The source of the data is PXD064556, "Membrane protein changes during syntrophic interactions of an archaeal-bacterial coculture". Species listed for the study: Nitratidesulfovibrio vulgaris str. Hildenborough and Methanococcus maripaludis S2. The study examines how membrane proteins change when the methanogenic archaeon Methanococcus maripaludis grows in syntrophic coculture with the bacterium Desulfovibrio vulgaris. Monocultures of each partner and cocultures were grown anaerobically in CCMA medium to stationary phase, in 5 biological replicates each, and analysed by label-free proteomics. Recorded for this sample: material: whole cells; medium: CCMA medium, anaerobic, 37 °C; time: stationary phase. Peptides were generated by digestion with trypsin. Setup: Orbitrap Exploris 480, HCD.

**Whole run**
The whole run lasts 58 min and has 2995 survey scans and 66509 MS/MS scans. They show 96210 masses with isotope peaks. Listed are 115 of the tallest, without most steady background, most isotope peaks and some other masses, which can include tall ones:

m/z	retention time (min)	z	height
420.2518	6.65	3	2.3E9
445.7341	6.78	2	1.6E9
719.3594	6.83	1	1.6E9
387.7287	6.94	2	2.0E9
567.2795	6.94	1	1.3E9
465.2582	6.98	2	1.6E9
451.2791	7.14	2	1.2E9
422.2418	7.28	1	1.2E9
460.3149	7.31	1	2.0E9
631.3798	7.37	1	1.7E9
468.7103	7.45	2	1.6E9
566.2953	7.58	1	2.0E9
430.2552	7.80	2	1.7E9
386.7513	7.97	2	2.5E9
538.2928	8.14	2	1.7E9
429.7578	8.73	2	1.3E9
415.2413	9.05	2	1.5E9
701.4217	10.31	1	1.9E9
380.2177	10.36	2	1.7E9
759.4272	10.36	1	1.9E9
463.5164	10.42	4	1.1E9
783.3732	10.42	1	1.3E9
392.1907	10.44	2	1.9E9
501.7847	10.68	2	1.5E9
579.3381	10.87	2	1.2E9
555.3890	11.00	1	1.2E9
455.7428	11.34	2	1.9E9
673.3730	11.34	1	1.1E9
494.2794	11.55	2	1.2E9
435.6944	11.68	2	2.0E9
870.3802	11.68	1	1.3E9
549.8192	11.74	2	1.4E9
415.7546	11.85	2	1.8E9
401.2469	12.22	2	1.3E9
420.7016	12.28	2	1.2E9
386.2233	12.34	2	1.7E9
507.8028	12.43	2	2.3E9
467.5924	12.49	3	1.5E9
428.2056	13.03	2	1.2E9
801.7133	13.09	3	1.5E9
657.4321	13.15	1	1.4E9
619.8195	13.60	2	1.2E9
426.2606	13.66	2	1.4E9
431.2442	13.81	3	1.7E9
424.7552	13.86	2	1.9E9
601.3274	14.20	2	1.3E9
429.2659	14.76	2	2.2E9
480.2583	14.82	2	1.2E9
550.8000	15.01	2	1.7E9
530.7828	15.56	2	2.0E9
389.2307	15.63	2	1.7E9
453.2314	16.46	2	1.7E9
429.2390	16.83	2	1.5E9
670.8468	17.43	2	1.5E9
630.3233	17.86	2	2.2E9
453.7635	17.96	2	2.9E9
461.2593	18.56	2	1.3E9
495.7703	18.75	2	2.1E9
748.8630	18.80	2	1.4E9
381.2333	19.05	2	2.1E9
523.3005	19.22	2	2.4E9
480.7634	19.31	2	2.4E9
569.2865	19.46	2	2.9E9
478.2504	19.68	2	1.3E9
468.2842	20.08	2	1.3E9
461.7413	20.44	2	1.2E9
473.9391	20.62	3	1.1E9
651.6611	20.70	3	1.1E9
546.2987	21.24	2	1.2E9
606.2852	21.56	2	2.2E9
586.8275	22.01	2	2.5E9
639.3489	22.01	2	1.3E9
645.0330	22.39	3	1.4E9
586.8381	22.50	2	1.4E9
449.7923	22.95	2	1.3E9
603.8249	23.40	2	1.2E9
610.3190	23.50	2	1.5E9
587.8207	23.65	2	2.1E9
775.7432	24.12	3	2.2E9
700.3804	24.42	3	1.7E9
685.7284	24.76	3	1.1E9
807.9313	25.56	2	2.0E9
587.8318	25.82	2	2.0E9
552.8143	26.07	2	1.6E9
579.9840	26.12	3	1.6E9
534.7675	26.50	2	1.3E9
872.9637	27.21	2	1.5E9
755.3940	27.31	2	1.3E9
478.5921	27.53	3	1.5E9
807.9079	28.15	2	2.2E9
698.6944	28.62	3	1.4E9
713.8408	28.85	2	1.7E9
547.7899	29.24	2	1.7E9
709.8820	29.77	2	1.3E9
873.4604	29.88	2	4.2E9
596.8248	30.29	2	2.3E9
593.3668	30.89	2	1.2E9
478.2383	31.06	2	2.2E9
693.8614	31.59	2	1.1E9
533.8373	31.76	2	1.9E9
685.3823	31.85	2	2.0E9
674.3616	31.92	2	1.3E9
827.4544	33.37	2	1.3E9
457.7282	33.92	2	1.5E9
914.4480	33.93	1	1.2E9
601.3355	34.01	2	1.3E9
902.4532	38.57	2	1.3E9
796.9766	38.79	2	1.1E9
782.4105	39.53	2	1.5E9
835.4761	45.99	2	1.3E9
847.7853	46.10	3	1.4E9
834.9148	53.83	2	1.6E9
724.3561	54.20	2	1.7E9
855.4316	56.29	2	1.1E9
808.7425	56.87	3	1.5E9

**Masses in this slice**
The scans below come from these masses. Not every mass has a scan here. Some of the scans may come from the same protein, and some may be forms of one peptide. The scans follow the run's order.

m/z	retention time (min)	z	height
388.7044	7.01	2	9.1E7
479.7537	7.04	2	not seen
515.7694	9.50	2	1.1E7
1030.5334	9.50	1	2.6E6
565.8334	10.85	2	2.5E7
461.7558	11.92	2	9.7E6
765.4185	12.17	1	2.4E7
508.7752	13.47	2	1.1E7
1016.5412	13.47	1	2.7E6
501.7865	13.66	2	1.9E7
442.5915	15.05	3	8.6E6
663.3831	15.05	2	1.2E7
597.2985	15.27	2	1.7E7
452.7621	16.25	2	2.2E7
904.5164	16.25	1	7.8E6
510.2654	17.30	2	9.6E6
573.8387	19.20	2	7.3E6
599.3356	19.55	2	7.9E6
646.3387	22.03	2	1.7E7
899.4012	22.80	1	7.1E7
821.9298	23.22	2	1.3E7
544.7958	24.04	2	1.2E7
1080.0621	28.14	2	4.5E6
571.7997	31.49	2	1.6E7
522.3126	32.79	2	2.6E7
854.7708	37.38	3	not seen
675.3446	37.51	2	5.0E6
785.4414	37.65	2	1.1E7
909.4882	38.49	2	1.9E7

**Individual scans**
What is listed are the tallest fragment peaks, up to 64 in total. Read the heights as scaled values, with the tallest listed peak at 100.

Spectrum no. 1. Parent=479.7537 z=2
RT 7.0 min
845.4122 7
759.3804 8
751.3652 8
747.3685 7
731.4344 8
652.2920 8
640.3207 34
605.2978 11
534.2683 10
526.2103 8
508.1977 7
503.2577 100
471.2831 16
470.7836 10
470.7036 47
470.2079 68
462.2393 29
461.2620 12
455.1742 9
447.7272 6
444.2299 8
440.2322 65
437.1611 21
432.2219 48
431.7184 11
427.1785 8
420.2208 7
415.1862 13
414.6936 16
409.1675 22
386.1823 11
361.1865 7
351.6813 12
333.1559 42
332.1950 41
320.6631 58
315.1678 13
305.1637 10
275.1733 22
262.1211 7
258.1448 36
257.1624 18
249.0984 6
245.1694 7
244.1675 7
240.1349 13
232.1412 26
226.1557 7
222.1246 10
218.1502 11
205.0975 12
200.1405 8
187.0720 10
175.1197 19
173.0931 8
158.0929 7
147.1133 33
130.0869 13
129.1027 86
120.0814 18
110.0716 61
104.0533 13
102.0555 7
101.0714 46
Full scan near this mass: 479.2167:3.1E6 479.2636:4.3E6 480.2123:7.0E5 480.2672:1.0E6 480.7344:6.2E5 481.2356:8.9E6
Proposed peptide: IAQNAENAK
Confidence in the match: 75%
From: Methyl-accepting chemotaxis protein (DVU_1962, Q72AN0, Nitratidesulfovibrio vulgaris), if the peptide is right
Peaks accounted for:
mz,ion
147.1133,y1
218.1502,y2
332.1950,y3
845.4122,y8
129.1027,y1-18
130.0869,y1-17
200.1405,y2-18
315.1678,y3-17
414.6936,y8-17^2
101.0714,imm Q
102.0555,imm E

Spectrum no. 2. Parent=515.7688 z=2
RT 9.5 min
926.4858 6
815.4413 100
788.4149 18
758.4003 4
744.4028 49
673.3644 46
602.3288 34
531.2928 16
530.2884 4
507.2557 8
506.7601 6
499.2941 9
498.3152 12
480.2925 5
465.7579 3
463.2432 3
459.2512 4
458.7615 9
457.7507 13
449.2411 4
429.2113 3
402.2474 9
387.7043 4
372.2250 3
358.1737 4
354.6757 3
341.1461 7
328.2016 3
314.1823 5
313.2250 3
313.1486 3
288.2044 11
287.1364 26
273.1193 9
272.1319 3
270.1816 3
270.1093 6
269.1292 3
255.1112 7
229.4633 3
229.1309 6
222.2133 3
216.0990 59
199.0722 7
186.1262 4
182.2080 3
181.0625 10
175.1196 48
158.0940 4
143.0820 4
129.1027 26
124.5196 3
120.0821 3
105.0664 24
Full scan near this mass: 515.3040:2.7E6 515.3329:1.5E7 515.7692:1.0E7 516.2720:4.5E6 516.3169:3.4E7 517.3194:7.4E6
Proposed peptide: SQAAAAEINR
Confidence in the match: 99%
From: Methyl-accepting chemotaxis protein (DVU_1962, Q72AN0, Nitratidesulfovibrio vulgaris)
Peaks accounted for:
mz,ion
175.1196,y1
402.2474,y3
531.2928,y4
602.3288,y5
673.3644,y6
744.4028,y7
815.4413,y8
216.0990,b2
287.1364,b3
358.1737,b4
429.2113,b5
158.0940,y1-17
199.0722,b2-17
269.1292,b3-18
270.1093,b3-17
341.1461,b4-17
506.7601,prec-18^2
507.2557,prec-17^2
143.0820,internal AA

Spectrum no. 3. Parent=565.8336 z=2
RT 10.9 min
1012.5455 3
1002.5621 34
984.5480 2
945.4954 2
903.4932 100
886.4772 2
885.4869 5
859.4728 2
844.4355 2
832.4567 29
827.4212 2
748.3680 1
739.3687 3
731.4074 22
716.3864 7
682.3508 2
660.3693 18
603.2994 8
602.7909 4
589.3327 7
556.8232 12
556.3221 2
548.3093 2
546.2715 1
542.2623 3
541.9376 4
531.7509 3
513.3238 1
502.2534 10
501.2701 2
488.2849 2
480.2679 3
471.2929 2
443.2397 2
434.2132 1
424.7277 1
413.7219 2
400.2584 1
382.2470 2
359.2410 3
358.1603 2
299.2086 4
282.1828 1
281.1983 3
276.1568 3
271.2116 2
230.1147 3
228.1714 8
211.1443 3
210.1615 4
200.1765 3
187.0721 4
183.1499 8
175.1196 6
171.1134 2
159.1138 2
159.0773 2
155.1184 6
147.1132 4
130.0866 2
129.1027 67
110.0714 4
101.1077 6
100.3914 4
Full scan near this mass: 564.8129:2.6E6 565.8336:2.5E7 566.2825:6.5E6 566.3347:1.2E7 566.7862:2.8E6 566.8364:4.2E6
Proposed peptide: KVATAATELAR
Confidence in the match: 99%
From: Methyl-accepting chemotaxis protein (DVU_1962, Q72AN0, Nitratidesulfovibrio vulgaris)
Peaks accounted for:
mz,ion
175.1196,y1
359.2410,y3
488.2849,y4
589.3327,y5
660.3693,y6
731.4074,y7
832.4567,y8
903.4932,y9
1002.5621,y10
228.1714,b2
299.2086,b3
400.2584,b4
471.2929,b5
443.2397,y9-18^2
984.5480,y10-18
210.1615,b2-18
211.1443,b2-17
281.1983,b3-18
282.1828,b3-17
382.2470,b4-18
101.1077,a1
200.1765,a2
271.2116,a3
556.8232,prec-18^2
171.1134,internal VA

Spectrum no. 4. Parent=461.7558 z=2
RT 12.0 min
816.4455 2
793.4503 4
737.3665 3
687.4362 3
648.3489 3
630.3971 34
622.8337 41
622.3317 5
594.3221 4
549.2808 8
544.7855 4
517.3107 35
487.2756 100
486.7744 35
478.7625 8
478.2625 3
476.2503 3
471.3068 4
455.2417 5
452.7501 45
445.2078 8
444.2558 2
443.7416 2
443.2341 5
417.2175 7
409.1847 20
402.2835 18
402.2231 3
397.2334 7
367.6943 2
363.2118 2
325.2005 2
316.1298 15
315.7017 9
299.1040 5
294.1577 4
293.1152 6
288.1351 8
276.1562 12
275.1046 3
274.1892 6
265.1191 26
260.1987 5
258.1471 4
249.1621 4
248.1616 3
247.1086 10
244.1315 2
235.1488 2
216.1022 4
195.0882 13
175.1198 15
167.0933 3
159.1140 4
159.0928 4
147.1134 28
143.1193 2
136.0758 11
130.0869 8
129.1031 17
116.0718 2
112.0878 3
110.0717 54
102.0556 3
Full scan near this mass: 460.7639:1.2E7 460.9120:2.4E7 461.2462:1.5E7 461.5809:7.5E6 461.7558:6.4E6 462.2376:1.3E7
Proposed peptide: EYLDKVR
Confidence in the match: 99%
From: Methyl-accepting chemotaxis protein (DVU_1962, Q72AN0, Nitratidesulfovibrio vulgaris)
Peaks accounted for:
mz,ion
175.1198,y1
274.1892,y2
402.2835,y3
517.3107,y4
630.3971,y5
315.7017,y5^2
397.2334,y6^2
293.1152,b2
275.1046,b2-18
102.0556,a1
265.1191,a2
452.7501,prec-18^2
112.0878,imm R-17
136.0758,imm Y
Probably mixed in: HGVDPARVPGYGR (3+, m/z 460.91): b2 195.0882, b3 294.1577, b4 409.1847, y5 549.2808, y6 648.3489

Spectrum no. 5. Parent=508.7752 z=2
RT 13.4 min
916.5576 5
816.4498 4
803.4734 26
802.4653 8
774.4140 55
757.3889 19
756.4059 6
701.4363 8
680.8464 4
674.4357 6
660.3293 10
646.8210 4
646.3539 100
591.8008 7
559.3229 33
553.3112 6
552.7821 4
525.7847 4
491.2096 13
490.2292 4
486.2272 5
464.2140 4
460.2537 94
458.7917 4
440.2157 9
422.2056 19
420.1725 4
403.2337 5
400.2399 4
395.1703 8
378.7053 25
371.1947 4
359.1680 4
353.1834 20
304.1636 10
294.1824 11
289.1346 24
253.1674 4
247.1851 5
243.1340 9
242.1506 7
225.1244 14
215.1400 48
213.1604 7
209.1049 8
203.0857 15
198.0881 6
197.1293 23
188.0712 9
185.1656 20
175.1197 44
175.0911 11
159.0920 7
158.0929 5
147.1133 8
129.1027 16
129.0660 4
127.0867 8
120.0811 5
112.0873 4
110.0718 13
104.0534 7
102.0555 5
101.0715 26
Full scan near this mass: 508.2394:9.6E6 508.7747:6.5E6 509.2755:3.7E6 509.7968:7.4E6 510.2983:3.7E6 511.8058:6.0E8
Proposed peptide: ELQSVGVER
Confidence in the match: 99%
From: Methyl-accepting chemotaxis protein (DVU_1962, Q72AN0, Nitratidesulfovibrio vulgaris)
Peaks accounted for:
mz,ion
175.1197,y1
304.1636,y2
403.2337,y3
460.2537,y4
559.3229,y5
646.3539,y6
774.4140,y7
243.1340,b2
371.1947,b3
158.0929,y1-17
756.4059,y7-18
757.3889,y7-17
378.7053,y7-18^2
225.1244,b2-18
353.1834,b3-18
440.2157,b4-18
102.0555,a1
215.1400,a2
242.1506,internal LQ
101.0715,imm Q
112.0873,imm R-17

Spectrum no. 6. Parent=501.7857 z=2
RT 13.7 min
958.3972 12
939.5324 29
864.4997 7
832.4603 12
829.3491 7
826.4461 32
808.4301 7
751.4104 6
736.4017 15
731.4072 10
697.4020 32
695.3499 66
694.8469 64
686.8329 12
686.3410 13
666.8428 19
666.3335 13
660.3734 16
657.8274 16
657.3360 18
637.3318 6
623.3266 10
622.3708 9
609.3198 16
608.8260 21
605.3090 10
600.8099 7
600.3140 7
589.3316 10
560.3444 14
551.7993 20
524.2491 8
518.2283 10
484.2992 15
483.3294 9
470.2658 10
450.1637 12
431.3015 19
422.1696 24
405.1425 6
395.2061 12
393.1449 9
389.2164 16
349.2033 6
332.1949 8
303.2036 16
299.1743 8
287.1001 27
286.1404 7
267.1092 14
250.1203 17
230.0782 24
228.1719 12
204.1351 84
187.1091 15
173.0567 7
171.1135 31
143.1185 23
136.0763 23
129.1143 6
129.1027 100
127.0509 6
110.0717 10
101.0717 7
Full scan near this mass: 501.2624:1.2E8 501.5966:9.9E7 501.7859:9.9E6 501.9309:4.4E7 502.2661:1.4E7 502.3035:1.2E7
Relative to scan 3, the neutral mass is about 128.10 Da lighter. The peaks in common include that scan's y5, y6, y7 and y8. Moved by the same mass: scan 3's b3 to 171.1135 (b2 here).
Proposed peptide: VATAATELAR
Confidence in the match: 80%
From: Methyl-accepting chemotaxis protein (DVU_1962, Q72AN0, Nitratidesulfovibrio vulgaris), if the peptide is right
Peaks accounted for:
mz,ion
589.3316,y5
660.3734,y6
731.4072,y7
832.4603,y8
171.1135,b2
143.1185,a2
129.1143,imm R
Probably mixed in: LGDNYLEHEKVKG (3+, m/z 501.27): y2 204.1351, b3 286.1404, y3 303.2036, y4 431.3015, y5 560.3444, y6 697.4020, y7 826.4461, y8 939.5324

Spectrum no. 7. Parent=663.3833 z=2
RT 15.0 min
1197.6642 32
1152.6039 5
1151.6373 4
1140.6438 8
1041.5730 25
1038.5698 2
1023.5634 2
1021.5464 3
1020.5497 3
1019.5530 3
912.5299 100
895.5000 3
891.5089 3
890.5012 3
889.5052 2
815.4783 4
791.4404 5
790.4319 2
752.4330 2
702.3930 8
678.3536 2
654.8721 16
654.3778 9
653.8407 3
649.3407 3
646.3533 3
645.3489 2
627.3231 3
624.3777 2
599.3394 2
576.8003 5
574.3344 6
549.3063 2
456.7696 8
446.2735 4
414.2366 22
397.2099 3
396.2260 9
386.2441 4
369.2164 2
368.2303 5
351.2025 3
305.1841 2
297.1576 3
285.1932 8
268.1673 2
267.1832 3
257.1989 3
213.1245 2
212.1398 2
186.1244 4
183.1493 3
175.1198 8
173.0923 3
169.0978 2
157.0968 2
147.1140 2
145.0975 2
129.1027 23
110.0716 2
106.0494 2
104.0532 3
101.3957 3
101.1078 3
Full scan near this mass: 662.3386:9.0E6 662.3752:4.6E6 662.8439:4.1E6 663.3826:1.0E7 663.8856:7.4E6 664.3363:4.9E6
Proposed peptide: KGVEPLQQSALR
Confidence in the match: 99%
From: Methyl-accepting chemotaxis protein (DVU_1962, Q72AN0, Nitratidesulfovibrio vulgaris)
Peaks accounted for:
mz,ion
175.1198,y1
446.2735,y4
574.3344,y5
702.3930,y6
815.4783,y7
912.5299,y8
456.7696,y8^2
1041.5730,y9
1140.6438,y10
1197.6642,y11
599.3394,y11^2
186.1244,b2
285.1932,b3
414.2366,b4
624.3777,b6
752.4330,b7
1038.5698,b10
1151.6373,b11
895.5000,y8-17
1023.5634,y9-18
169.0978,b2-17
267.1832,b3-18
268.1673,b3-17
396.2260,b4-18
397.2099,b4-17
1020.5497,b10-18
101.1078,a1
257.1989,a3
386.2441,a4
654.3778,prec-18^2
654.8721,prec-17^2
129.1027,internal GV-28
157.0968,internal GV
1021.5464,b10-18+i

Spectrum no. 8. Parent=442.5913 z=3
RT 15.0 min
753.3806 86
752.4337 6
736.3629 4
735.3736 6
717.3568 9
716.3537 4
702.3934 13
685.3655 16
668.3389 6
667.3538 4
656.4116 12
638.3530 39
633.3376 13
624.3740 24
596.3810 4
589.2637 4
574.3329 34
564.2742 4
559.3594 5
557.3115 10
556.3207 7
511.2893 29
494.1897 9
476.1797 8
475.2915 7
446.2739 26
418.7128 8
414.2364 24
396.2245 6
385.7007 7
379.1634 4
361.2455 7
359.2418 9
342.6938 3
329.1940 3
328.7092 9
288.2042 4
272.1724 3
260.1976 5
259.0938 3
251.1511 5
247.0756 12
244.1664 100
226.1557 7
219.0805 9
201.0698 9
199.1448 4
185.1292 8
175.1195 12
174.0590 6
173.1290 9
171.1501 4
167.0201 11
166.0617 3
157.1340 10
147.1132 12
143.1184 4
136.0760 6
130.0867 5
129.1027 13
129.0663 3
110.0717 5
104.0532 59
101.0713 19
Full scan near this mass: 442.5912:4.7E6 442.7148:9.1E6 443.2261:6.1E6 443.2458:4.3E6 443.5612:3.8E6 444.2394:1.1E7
The same neutral mass as scan 7, at another charge and at about the same time. The peaks in common include scan 7's b4, b6, b7, y1, y4, y5 and y6.
Proposed peptide: KGVEPLQQSALR
Confidence in the match: 99%
From: Methyl-accepting chemotaxis protein (DVU_1962, Q72AN0, Nitratidesulfovibrio vulgaris)
Peaks accounted for:
mz,ion
175.1195,y1
288.2042,y2
359.2418,y3
446.2739,y4
574.3329,y5
702.3934,y6
414.2364,b4
511.2893,b5
624.3740,b6
752.4337,b7
556.3207,y5-18
557.3115,y5-17
685.3655,y6-17
342.6938,y6-18^2
396.2245,b4-18
596.3810,a6
101.0713,imm Q
Probably mixed in: MDYNTIK (2+, m/z 442.71): y1 147.1132, b2 247.0756, y2 260.1976, y3 361.2455, y4 475.2915, y5 638.3530, y6 753.3806

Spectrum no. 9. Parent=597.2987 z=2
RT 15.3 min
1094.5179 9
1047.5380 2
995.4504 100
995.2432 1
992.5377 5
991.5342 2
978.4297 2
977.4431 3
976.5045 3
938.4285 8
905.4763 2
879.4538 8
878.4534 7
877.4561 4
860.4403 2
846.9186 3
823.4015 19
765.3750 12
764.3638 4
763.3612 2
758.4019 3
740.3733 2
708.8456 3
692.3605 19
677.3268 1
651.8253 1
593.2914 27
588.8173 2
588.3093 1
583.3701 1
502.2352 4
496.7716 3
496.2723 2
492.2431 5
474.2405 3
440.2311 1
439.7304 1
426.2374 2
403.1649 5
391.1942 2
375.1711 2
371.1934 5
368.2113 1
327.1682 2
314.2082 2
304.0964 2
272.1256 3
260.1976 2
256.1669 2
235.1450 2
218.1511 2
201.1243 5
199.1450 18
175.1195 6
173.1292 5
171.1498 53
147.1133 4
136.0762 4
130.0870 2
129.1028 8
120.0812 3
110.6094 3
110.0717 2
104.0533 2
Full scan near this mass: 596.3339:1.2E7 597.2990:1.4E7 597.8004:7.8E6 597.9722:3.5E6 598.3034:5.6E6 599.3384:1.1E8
Proposed peptide: VVGDMVTTSER
Confidence in the match: 99%
From: Methyl-accepting chemotaxis protein (DVU_1962, Q72AN0, Nitratidesulfovibrio vulgaris)
Peaks accounted for:
mz,ion
175.1195,y1
391.1942,y3
492.2431,y4
593.2914,y5
692.3605,y6
823.4015,y7
938.4285,y8
995.4504,y9
1094.5179,y10
199.1450,b2
256.1669,b3
371.1934,b4
502.2352,b5
977.4431,y9-18
978.4297,y9-17
171.1498,a2
474.2405,a5
173.1292,internal VT-28
201.1243,internal VT
272.1256,internal VGD
304.0964,internal GDM
403.1649,internal VGDM
104.0533,imm M

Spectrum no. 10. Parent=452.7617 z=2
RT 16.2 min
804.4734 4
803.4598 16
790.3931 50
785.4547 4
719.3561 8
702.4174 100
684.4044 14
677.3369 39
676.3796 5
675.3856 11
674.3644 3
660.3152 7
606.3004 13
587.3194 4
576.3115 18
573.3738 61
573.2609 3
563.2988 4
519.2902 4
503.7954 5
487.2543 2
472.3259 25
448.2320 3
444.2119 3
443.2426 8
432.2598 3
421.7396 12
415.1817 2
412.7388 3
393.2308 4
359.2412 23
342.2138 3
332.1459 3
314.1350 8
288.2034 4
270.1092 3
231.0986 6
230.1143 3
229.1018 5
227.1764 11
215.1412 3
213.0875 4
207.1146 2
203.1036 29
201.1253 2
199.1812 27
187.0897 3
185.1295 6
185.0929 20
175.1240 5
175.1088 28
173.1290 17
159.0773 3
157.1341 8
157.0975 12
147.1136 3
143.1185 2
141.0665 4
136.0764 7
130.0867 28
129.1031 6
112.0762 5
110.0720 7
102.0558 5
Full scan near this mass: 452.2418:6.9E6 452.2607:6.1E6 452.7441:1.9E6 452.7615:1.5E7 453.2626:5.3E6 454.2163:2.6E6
Proposed peptide: TTETIALR
Confidence in the match: 99%
From: Methyl-accepting chemotaxis protein (DVU_1962, Q72AN0, Nitratidesulfovibrio vulgaris)
Peaks accounted for:
mz,ion
288.2034,y2
359.2412,y3
472.3259,y4
573.3738,y5
702.4174,y6
803.4598,y7
203.1036,b2
332.1459,b3
342.2138,y3-17
684.4044,y6-18
785.4547,y7-18
393.2308,y7-18^2
185.0929,b2-18
314.1350,b3-18
415.1817,b4-18
175.1088,a2
157.1341,internal IA-28
185.1295,internal IA
213.0875,internal TE-18
215.1412,internal TI
231.0986,internal TE
102.0558,imm E

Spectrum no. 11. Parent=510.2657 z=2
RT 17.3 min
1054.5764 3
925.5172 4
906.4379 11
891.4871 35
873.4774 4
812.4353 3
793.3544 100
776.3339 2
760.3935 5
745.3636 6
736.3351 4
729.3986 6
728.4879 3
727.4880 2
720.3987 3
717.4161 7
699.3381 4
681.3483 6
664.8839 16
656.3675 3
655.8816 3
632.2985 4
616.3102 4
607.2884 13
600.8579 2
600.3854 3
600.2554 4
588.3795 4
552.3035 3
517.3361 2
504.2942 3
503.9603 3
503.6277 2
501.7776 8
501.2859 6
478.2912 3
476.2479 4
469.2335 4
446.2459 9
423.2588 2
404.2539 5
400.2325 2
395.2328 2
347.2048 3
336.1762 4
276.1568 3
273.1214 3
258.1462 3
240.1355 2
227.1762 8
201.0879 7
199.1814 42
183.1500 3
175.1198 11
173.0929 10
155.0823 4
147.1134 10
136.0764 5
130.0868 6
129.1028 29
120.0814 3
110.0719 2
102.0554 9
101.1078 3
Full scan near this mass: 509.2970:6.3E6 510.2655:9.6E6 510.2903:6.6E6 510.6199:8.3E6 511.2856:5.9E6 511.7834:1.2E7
Proposed peptide: LIGEMETAR
Confidence in the match: 99%
From: Methyl-accepting chemotaxis protein (DVU_1962, Q72AN0, Nitratidesulfovibrio vulgaris)
Peaks accounted for:
mz,ion
175.1198,y1
347.2048,y3
476.2479,y4
607.2884,y5
736.3351,y6
793.3544,y7
906.4379,y8
227.1762,b2
776.3339,y7-17
395.2328,b4-18
199.1814,a2
155.0823,internal TA-18
173.0929,internal TA
102.0554,imm E

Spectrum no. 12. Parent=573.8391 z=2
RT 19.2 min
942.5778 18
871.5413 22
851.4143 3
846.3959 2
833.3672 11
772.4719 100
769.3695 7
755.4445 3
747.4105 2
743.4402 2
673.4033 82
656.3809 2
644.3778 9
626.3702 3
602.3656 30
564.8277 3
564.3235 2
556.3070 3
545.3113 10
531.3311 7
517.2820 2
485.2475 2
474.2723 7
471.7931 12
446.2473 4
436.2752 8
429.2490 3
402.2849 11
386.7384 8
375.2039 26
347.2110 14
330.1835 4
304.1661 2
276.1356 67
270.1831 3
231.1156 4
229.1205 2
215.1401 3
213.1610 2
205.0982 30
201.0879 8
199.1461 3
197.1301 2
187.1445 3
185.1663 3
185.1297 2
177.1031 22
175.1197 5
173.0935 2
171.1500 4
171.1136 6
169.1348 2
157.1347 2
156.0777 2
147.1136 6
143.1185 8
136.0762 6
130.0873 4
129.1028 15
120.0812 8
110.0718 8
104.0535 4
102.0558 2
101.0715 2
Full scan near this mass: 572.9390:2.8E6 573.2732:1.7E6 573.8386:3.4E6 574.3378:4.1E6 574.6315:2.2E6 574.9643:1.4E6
Proposed peptide: GFAVVAAEVRK
Confidence in the match: 99%
From: Methyl-accepting chemotaxis protein (DVU_1962, Q72AN0, Nitratidesulfovibrio vulgaris)
Peaks accounted for:
mz,ion
147.1136,y1
402.2849,y3
531.3311,y4
602.3656,y5
673.4033,y6
772.4719,y7
386.7384,y7^2
871.5413,y8
436.2752,y8^2
942.5778,y9
471.7931,y9^2
205.0982,b2
276.1356,b3
375.2039,b4
474.2723,b5
545.3113,b6
129.1028,y1-18
130.0873,y1-17
656.3809,y6-17
755.4445,y7-17
177.1031,a2
347.2110,a4
564.8277,prec-18^2
143.1185,internal AV-28
171.1136,internal AV
171.1500,internal VV-28
173.0935,internal AE-28
199.1461,internal VV
201.0879,internal AE
229.1205,internal EV
270.1831,internal AVV
102.0558,imm E
120.0812,imm F

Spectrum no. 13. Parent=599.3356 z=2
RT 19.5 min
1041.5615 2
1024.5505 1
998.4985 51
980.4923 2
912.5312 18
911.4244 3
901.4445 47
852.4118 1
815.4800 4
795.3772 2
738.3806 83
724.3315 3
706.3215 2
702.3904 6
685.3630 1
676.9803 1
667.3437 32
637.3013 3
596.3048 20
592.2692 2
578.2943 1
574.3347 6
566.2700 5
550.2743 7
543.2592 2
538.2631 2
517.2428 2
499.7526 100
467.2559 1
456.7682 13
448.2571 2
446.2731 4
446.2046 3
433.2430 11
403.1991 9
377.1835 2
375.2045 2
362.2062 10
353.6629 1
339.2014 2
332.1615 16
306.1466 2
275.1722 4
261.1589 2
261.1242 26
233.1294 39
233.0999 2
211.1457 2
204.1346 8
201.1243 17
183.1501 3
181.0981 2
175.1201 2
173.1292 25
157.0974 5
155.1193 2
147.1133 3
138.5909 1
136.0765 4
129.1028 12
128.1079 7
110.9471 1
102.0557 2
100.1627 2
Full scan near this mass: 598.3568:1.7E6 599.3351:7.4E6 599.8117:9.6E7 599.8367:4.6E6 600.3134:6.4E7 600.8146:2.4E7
Compared with scan 7, the neutral mass is about 128.10 Da lighter. Shared peaks include that scan's y1, y4, y5, y6, y7, y8, y8^2 and y9. Shifted by that mass: that scan's b3 to 157.0974 (b2 here).
Proposed peptide: GVEPLQQSALR
Confidence in the match: 90%
From: Methyl-accepting chemotaxis protein (DVU_1962, Q72AN0, Nitratidesulfovibrio vulgaris)
Peaks accounted for:
mz,ion
175.1201,y1
446.2731,y4
574.3347,y5
702.3904,y6
815.4800,y7
912.5312,y8
456.7682,y8^2
1041.5615,y9
157.0974,b2
685.3630,y6-17
448.2571,y8-17^2
1024.5505,y9-17
129.1028,a2
102.0557,imm E
Probably mixed in: VTPYAAYASAGK (2+, m/z 599.81): y1 147.1133, b2 201.1243, y2 204.1346, y3 275.1722, y4 362.2062, y5 433.2430, y6 596.3048, y7 667.3437, y8 738.3806, y9 901.4445, y10 998.4985

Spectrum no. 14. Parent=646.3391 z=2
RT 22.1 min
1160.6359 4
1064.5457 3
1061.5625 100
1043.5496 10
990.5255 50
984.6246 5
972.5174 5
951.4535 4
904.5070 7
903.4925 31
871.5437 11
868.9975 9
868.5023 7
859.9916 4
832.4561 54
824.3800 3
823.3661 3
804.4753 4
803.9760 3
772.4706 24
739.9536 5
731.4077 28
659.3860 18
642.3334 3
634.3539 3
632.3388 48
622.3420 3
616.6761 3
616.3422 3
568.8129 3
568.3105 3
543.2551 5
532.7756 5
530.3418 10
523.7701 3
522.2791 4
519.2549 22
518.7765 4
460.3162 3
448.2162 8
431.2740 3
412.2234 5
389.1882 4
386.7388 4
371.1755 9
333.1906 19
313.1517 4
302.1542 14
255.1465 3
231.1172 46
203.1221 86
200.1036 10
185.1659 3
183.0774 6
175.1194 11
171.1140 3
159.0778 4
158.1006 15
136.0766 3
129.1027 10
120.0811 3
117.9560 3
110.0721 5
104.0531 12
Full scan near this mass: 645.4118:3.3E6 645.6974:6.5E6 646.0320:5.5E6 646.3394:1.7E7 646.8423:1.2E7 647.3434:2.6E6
Proposed peptide: MVASATVLADSAR
Confidence in the match: 99%
From: Methyl-accepting chemotaxis protein (DVU_1962, Q72AN0, Nitratidesulfovibrio vulgaris)
Peaks accounted for:
mz,ion
175.1194,y1
333.1906,y3
448.2162,y4
519.2549,y5
632.3388,y6
731.4077,y7
832.4561,y8
903.4925,y9
990.5255,y10
1061.5625,y11
1160.6359,y12
231.1172,b2
302.1542,b3
389.1882,b4
972.5174,y10-18
1043.5496,y11-18
522.2791,y11-18^2
371.1755,b4-18
642.3334,b7-18
203.1221,a2
159.0778,internal AS
171.1140,internal VA
104.0531,imm M
Probably mixed in: AQEEHLDKLVLEVQKR (3+, m/z 645.70): b2 200.1036, y3 431.2740, y4 530.3418, y5 659.3860, y6 772.4706, b7 823.3661, y7 871.5437, b8 951.4535, y8 984.6246, b9 1064.5457

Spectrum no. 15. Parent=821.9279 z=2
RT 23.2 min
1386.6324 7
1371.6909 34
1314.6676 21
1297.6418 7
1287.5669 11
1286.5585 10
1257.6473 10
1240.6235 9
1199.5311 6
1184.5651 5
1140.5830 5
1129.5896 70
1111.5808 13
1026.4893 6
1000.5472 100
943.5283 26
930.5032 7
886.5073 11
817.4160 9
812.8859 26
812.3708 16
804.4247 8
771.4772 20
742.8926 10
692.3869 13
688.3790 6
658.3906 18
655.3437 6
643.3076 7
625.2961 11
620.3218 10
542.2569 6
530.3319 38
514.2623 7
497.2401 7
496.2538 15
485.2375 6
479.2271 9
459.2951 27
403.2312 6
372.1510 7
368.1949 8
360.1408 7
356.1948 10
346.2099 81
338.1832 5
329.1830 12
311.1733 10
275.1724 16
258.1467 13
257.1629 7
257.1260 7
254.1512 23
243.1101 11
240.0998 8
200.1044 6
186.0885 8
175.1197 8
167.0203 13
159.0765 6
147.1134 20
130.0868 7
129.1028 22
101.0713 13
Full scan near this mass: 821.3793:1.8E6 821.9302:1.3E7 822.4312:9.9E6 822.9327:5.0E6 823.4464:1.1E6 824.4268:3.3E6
Proposed peptide: GTLGGQEGGDLQAIAQK
Confidence in the match: 99%
From: Methyl-accepting chemotaxis protein (DVU_1962, Q72AN0, Nitratidesulfovibrio vulgaris)
Peaks accounted for:
mz,ion
147.1134,y1
275.1724,y2
346.2099,y3
459.2951,y4
530.3319,y5
658.3906,y6
771.4772,y7
886.5073,y8
943.5283,y9
1000.5472,y10
1129.5896,y11
1257.6473,y12
1314.6676,y13
1371.6909,y14
742.8926,y15^2
159.0765,b2
329.1830,b4
514.2623,b6
643.3076,b7
1184.5651,b13
1297.6418,b14
129.1028,y1-18
130.0868,y1-17
257.1629,y2-18
258.1467,y2-17
1111.5808,y11-18
1240.6235,y12-17
620.3218,y12-18^2
254.1512,b3-18
311.1733,b4-18
368.1949,b5-18
496.2538,b6-18
497.2401,b6-17
625.2961,b7-18
186.0885,internal GQ
200.1044,internal QA
243.1101,internal GGQ
356.1948,internal LGGQ
372.1510,internal GGQE
101.0713,imm Q

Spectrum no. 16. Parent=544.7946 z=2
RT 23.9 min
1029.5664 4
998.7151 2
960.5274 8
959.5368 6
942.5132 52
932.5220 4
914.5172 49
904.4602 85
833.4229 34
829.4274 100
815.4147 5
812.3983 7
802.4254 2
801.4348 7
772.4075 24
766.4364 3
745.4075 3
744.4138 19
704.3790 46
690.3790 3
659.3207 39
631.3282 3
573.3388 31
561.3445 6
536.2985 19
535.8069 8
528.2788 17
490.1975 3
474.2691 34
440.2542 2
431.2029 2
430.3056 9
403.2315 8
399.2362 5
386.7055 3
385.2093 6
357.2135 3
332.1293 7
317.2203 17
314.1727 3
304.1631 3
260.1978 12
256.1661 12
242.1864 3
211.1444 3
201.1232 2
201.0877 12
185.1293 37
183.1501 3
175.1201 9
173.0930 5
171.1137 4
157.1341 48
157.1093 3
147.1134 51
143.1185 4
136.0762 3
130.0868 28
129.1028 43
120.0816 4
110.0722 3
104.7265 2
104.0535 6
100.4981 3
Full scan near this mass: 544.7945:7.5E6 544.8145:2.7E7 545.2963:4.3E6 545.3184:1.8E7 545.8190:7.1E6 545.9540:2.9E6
Proposed peptide: ALAEMVAVER
Confidence in the match: 99%
From: Methyl-accepting chemotaxis protein (DVU_1962, Q72AN0, Nitratidesulfovibrio vulgaris)
Peaks accounted for:
mz,ion
175.1201,y1
304.1631,y2
403.2315,y3
474.2691,y4
573.3388,y5
704.3790,y6
833.4229,y7
904.4602,y8
185.1293,b2
256.1661,b3
385.2093,b4
157.1093,y1-18
815.4147,y7-18
157.1341,a2
357.2135,a4
314.1727,internal LAE
332.1293,internal AEM
104.0535,imm M
Probably mixed in: RIEEMLGLK (2+, m/z 544.82): y1 147.1134, y2 260.1978, y3 317.2203, b3 399.2362, y4 430.3056, b4 528.2788, y5 561.3445, b5 659.3207, b6 772.4075, b7 829.4274, y8 932.5220, b8 942.5132

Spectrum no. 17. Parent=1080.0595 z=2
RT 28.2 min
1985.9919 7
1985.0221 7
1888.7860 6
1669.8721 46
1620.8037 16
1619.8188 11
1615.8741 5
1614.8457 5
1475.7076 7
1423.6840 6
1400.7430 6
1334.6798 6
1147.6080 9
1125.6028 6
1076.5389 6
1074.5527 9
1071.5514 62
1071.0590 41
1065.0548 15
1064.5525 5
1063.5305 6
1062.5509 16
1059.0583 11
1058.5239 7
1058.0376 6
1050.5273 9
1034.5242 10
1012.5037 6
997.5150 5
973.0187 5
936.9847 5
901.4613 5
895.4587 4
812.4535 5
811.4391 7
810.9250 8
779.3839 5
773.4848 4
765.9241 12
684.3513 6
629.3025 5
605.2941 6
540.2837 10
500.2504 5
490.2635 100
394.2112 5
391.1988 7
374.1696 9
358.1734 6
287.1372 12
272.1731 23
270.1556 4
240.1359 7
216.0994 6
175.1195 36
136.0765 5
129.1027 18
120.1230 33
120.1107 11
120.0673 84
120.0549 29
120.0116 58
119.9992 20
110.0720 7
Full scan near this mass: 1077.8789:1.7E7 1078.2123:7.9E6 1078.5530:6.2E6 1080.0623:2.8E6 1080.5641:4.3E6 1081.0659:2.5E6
Against scan 2, this peptide measures about 1128.58 Da heavier. The peaks in common include that scan's b2, b3, b4 and y1.
Proposed peptide: SQAAAAEINRLSAASLDVSER
Confidence in the match: 99%
From: Methyl-accepting chemotaxis protein (DVU_1962, Q72AN0, Nitratidesulfovibrio vulgaris)
Peaks accounted for:
mz,ion
175.1195,y1
391.1988,y3
490.2635,y4
605.2941,y5
1034.5242,y10
1147.6080,y11
765.9241,y14^2
901.4613,y17^2
936.9847,y18^2
216.0994,b2
287.1372,b3
358.1734,b4
500.2504,b6
629.3025,b7
1012.5037,b10
1125.6028,b11
1669.8721,b17
1985.0221,b20
374.1696,y3-17
1400.7430,y13-17
1071.0590,prec-18^2
1071.5514,prec-17^2

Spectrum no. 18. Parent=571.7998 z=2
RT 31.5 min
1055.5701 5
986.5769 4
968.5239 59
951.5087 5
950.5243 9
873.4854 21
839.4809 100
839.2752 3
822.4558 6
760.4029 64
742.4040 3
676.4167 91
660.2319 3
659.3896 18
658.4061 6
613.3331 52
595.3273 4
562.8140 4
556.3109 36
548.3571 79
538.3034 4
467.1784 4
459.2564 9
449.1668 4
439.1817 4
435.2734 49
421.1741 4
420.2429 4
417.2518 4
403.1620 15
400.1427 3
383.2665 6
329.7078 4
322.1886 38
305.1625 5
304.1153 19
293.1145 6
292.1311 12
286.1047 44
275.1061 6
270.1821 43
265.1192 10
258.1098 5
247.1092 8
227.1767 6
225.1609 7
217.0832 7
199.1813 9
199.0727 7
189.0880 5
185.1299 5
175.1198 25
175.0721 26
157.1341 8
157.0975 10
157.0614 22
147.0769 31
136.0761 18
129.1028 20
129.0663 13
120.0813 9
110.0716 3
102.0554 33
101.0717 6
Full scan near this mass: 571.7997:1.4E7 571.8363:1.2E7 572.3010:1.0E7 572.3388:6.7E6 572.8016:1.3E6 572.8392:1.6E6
Proposed peptide: SSEYQLLFR
Confidence in the match: 99%
From: Methyl-accepting chemotaxis protein (DVU_1962, Q72AN0, Nitratidesulfovibrio vulgaris)
Peaks accounted for:
mz,ion
175.1198,y1
322.1886,y2
435.2734,y3
548.3571,y4
676.4167,y5
839.4809,y6
420.2429,y6^2
968.5239,y7
175.0721,b2
304.1153,b3
467.1784,b4
305.1625,y2-17
659.3896,y5-17
822.4558,y6-17
157.0614,b2-18
286.1047,b3-18
449.1668,b4-18
147.0769,a2
439.1817,a4
189.0880,internal SE-28
199.0727,internal SE-18
199.1813,internal LL-28
217.0832,internal SE
227.1767,internal LL
265.1192,internal EY-28
275.1061,internal EY-18
292.1311,internal YQ
293.1145,internal EY
403.1620,internal EYQ-18
421.1741,internal EYQ
101.0717,imm Q
102.0554,imm E
120.0813,imm F
136.0761,imm Y
Probably mixed in: GVLLFGPPGTGK (2+, m/z 571.84): b2 157.0975, b3 270.1821, b4 383.2665, y5 459.2564, y6 556.3109, y7 613.3331, y8 760.4029, y9 873.4854, y10 986.5769

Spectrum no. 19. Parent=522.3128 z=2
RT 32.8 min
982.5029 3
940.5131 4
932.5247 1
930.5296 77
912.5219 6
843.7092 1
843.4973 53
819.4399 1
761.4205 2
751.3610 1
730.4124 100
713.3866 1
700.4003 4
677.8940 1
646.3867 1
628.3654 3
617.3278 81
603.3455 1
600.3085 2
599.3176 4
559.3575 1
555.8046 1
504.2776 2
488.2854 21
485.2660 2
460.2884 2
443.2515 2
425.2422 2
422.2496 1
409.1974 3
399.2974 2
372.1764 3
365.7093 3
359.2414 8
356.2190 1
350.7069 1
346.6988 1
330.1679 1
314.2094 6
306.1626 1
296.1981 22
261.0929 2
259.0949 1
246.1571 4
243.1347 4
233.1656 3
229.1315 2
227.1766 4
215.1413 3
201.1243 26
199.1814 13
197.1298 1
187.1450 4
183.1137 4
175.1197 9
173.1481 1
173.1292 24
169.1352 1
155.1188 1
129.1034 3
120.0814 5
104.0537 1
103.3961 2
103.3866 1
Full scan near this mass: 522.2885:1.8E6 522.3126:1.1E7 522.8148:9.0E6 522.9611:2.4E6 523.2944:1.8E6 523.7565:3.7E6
Proposed peptide: ISIIEEIAR
Confidence in the match: 99%
From: Methyl-accepting chemotaxis protein (DVU_1962, Q72AN0, Nitratidesulfovibrio vulgaris)
Peaks accounted for:
mz,ion
175.1197,y1
246.1571,y2
359.2414,y3
488.2854,y4
617.3278,y5
730.4124,y6
365.7093,y6^2
843.4973,y7
422.2496,y7^2
930.5296,y8
201.1243,b2
314.2094,b3
229.1315,y2-17
599.3176,y5-18
713.3866,y6-17
912.5219,y8-18
183.1137,b2-18
296.1981,b3-18
173.1292,a2
199.1814,internal II-28
215.1413,internal IE-28
227.1766,internal II
243.1347,internal IE
259.0949,internal EE
356.2190,internal IIE
372.1764,internal IEE
443.2515,internal SIIE
485.2660,internal IIEE

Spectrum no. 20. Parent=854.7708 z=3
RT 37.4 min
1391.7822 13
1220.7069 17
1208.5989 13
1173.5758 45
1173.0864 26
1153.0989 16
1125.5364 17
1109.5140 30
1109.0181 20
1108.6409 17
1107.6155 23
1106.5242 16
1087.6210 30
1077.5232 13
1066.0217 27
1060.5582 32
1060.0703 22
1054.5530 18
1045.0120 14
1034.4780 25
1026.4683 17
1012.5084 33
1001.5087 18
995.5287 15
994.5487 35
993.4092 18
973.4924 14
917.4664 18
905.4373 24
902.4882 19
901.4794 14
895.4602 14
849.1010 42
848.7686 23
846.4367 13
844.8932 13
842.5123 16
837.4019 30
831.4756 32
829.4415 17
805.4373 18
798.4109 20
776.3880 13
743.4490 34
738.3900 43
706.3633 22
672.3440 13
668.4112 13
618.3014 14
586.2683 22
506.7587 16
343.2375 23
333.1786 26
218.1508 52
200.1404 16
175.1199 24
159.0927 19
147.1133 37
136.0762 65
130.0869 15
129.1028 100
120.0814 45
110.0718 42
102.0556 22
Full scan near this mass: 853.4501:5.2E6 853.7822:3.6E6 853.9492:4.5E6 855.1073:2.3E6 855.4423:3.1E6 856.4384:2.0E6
Proposed peptide: ARIDVLYYLLNGHEESAGEVDAK
Confidence in the match: 99%
From: Methyl-accepting chemotaxis protein (DVU_1962, Q72AN0, Nitratidesulfovibrio vulgaris)
Peaks accounted for:
mz,ion
147.1133,y1
218.1508,y2
333.1786,y3
776.3880,y8
1034.4780,y10
586.2683,y11^2
668.4112,b6
831.4756,b7
994.5487,b8
1107.6155,b9
1220.7069,b10
1391.7822,b12
829.4415,b14^2
1001.5087,b18^2
1066.0217,b19^2
1173.0864,b21^2
1208.5989,b22^2
129.1028,y1-18
130.0869,y1-17
200.1404,y2-18
1045.0120,y19-18^2
848.7686,prec-18^3
849.1010,prec-17^3
102.0556,imm E
110.0718,imm H
136.0762,imm Y

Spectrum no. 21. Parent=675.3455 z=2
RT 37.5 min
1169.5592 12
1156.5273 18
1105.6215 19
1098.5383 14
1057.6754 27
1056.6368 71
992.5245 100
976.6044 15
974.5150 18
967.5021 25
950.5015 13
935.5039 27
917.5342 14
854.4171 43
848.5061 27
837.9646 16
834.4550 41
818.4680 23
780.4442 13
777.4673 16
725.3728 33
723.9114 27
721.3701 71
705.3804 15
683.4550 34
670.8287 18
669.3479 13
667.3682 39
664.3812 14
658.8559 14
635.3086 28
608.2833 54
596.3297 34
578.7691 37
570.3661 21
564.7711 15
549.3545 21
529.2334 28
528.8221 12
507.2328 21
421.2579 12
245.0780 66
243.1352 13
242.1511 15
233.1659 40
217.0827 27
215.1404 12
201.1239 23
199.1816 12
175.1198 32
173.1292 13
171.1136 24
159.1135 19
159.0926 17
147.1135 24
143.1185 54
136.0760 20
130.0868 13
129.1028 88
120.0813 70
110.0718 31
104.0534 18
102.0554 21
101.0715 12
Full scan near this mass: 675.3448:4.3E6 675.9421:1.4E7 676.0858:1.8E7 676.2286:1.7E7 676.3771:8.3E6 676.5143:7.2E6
Proposed peptide: DEIGTLLTSMNR
Confidence in the match: 99%
From: Methyl-accepting chemotaxis protein (DVU_1962, Q72AN0, Nitratidesulfovibrio vulgaris)
Peaks accounted for:
mz,ion
175.1198,y1
507.2328,y4
608.2833,y5
721.3701,y6
834.4550,y7
935.5039,y8
992.5245,y9
245.0780,b2
974.5150,y9-18
217.0827,a2
102.0554,imm E
104.0534,imm M

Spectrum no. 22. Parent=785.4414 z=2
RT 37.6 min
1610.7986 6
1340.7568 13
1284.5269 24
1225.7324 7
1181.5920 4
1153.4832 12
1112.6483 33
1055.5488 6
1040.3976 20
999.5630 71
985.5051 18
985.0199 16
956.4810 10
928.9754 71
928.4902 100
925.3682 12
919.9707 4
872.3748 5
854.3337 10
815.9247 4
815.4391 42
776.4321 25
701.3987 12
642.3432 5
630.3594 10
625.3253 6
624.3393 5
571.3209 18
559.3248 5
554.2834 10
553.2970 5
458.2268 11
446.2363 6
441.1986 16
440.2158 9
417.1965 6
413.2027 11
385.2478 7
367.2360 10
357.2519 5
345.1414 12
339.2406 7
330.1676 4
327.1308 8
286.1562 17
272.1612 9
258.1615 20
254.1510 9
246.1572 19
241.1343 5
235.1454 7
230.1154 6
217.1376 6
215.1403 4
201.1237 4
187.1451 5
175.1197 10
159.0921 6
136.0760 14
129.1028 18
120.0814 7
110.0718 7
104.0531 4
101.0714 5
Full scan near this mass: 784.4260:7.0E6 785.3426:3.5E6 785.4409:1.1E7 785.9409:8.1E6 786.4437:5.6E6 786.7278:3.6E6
Proposed peptide: QTDLLALNAAIEAAR
Confidence in the match: 99%
From: Methyl-accepting chemotaxis protein (DVU_1962, Q72AN0, Nitratidesulfovibrio vulgaris)
Peaks accounted for:
mz,ion
175.1197,y1
246.1572,y2
446.2363,y4
559.3248,y5
630.3594,y6
701.3987,y7
815.4391,y8
999.5630,y10
1112.6483,y11
1225.7324,y12
1340.7568,y13
230.1154,b2
345.1414,b3
458.2268,b4
642.3432,b6
327.1308,b3-18
440.2158,b4-18
441.1986,b4-17
553.2970,b5-18
554.2834,b5-17
624.3393,b6-18
625.3253,b6-17
101.0714,a1
776.4321,prec-18^2
330.1676,internal TDL
Probably mixed in: HYQPQSMLLTVVGNVDPAEVR (3+, m/z 785.07): y5 571.3209, b7 872.3748, y9 956.4810, y10 1055.5488

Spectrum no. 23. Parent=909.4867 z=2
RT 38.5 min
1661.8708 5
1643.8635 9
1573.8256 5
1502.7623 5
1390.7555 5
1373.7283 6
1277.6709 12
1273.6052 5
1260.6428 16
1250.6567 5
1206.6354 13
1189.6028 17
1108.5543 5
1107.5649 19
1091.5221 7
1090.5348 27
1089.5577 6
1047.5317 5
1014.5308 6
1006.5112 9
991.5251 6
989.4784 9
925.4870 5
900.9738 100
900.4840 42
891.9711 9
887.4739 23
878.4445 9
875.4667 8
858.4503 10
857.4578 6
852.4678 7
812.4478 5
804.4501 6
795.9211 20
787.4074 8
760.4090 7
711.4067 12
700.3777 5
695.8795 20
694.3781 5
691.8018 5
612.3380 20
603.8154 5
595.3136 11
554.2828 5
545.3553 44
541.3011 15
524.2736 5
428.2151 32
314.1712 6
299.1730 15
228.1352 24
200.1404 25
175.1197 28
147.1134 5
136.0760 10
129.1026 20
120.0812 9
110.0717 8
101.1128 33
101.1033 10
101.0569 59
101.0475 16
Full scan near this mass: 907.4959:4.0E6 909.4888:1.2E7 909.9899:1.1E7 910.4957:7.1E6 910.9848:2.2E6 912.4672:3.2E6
Proposed peptide: NIAELAVTMASGDLTRR
Confidence in the match: 99%
From: Methyl-accepting chemotaxis protein (DVU_1962, Q72AN0, Nitratidesulfovibrio vulgaris)
Peaks accounted for:
mz,ion
175.1197,y1
545.3553,y4
875.4667,y8
1006.5112,y9
1107.5649,y10
554.2828,y10^2
1206.6354,y11
603.8154,y11^2
1277.6709,y12
1390.7555,y13
695.8795,y13^2
760.4090,y14^2
795.9211,y15^2
852.4678,y16^2
228.1352,b2
299.1730,b3
428.2151,b4
541.3011,b5
612.3380,b6
711.4067,b7
812.4478,b8
1014.5308,b10
1273.6052,b13
1643.8635,b16
700.3777,y6-17
787.4074,y7-17
857.4578,y8-18
858.4503,y8-17
989.4784,y9-17
1089.5577,y10-18
1090.5348,y10-17
1189.6028,y11-17
1260.6428,y12-17
1373.7283,y13-17
1502.7623,y14-17
1573.8256,y15-17
524.2736,b5-17
595.3136,b6-17
694.3781,b7-17
925.4870,b9-18
200.1404,a2
900.4840,prec-18^2
900.9738,prec-17^2
314.1712,internal IAE

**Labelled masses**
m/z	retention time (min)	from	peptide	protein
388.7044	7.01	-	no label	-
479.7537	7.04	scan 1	IAQNAENAK (uncertain)	Methyl-accepting chemotaxis protein (Q72AN0), if the peptide is right
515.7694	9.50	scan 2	SQAAAAEINR	Methyl-accepting chemotaxis protein (Q72AN0)
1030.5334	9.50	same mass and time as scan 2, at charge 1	SQAAAAEINR	Methyl-accepting chemotaxis protein (Q72AN0)
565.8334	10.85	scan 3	KVATAATELAR	Methyl-accepting chemotaxis protein (Q72AN0)
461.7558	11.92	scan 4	EYLDKVR	Methyl-accepting chemotaxis protein (Q72AN0)
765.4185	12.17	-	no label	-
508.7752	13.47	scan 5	ELQSVGVER	Methyl-accepting chemotaxis protein (Q72AN0)
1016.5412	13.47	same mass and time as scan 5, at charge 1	ELQSVGVER	Methyl-accepting chemotaxis protein (Q72AN0)
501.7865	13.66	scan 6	VATAATELAR (uncertain)	Methyl-accepting chemotaxis protein (Q72AN0), if the peptide is right
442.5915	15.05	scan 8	KGVEPLQQSALR	Methyl-accepting chemotaxis protein (Q72AN0)
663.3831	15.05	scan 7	KGVEPLQQSALR	Methyl-accepting chemotaxis protein (Q72AN0)
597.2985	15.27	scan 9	VVGDMVTTSER	Methyl-accepting chemotaxis protein (Q72AN0)
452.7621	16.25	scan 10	TTETIALR	Methyl-accepting chemotaxis protein (Q72AN0)
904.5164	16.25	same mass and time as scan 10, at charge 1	TTETIALR	Methyl-accepting chemotaxis protein (Q72AN0)
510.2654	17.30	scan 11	LIGEMETAR	Methyl-accepting chemotaxis protein (Q72AN0)
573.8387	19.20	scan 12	GFAVVAAEVRK	Methyl-accepting chemotaxis protein (Q72AN0)
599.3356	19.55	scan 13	GVEPLQQSALR	Methyl-accepting chemotaxis protein (Q72AN0)
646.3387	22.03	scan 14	MVASATVLADSAR	Methyl-accepting chemotaxis protein (Q72AN0)
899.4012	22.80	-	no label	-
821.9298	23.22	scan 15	GTLGGQEGGDLQAIAQK	Methyl-accepting chemotaxis protein (Q72AN0)
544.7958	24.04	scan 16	ALAEMVAVER	Methyl-accepting chemotaxis protein (Q72AN0)
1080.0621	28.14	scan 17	SQAAAAEINRLSAASLDVSER	Methyl-accepting chemotaxis protein (Q72AN0)
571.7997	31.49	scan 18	SSEYQLLFR	Methyl-accepting chemotaxis protein (Q72AN0)
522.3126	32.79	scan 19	ISIIEEIAR	Methyl-accepting chemotaxis protein (Q72AN0)
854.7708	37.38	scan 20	ARIDVLYYLLNGHEESAGEVDAK	Methyl-accepting chemotaxis protein (Q72AN0)
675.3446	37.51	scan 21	DEIGTLLTSMNR	Methyl-accepting chemotaxis protein (Q72AN0)
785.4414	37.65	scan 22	QTDLLALNAAIEAAR	Methyl-accepting chemotaxis protein (Q72AN0)
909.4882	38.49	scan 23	NIAELAVTMASGDLTRR	Methyl-accepting chemotaxis protein (Q72AN0)

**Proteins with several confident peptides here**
- Scans 2, 3, 4, 5, 7, 8, 9, 10, 11, 12, 13, 14, 15, 16, 17, 18, 19, 20, 21, 22 and 23: 20 peptides of Methyl-accepting chemotaxis protein (DVU_1962, Q72AN0, Nitratidesulfovibrio vulgaris). These scans cover residues 36-78, 91-125, 193-211, 249-261, 333-344, 351-361, 380-406, 489-496, 522-545, 552-562 and 567-587 of its 720 residues. Scans 1 and 6 may belong here too.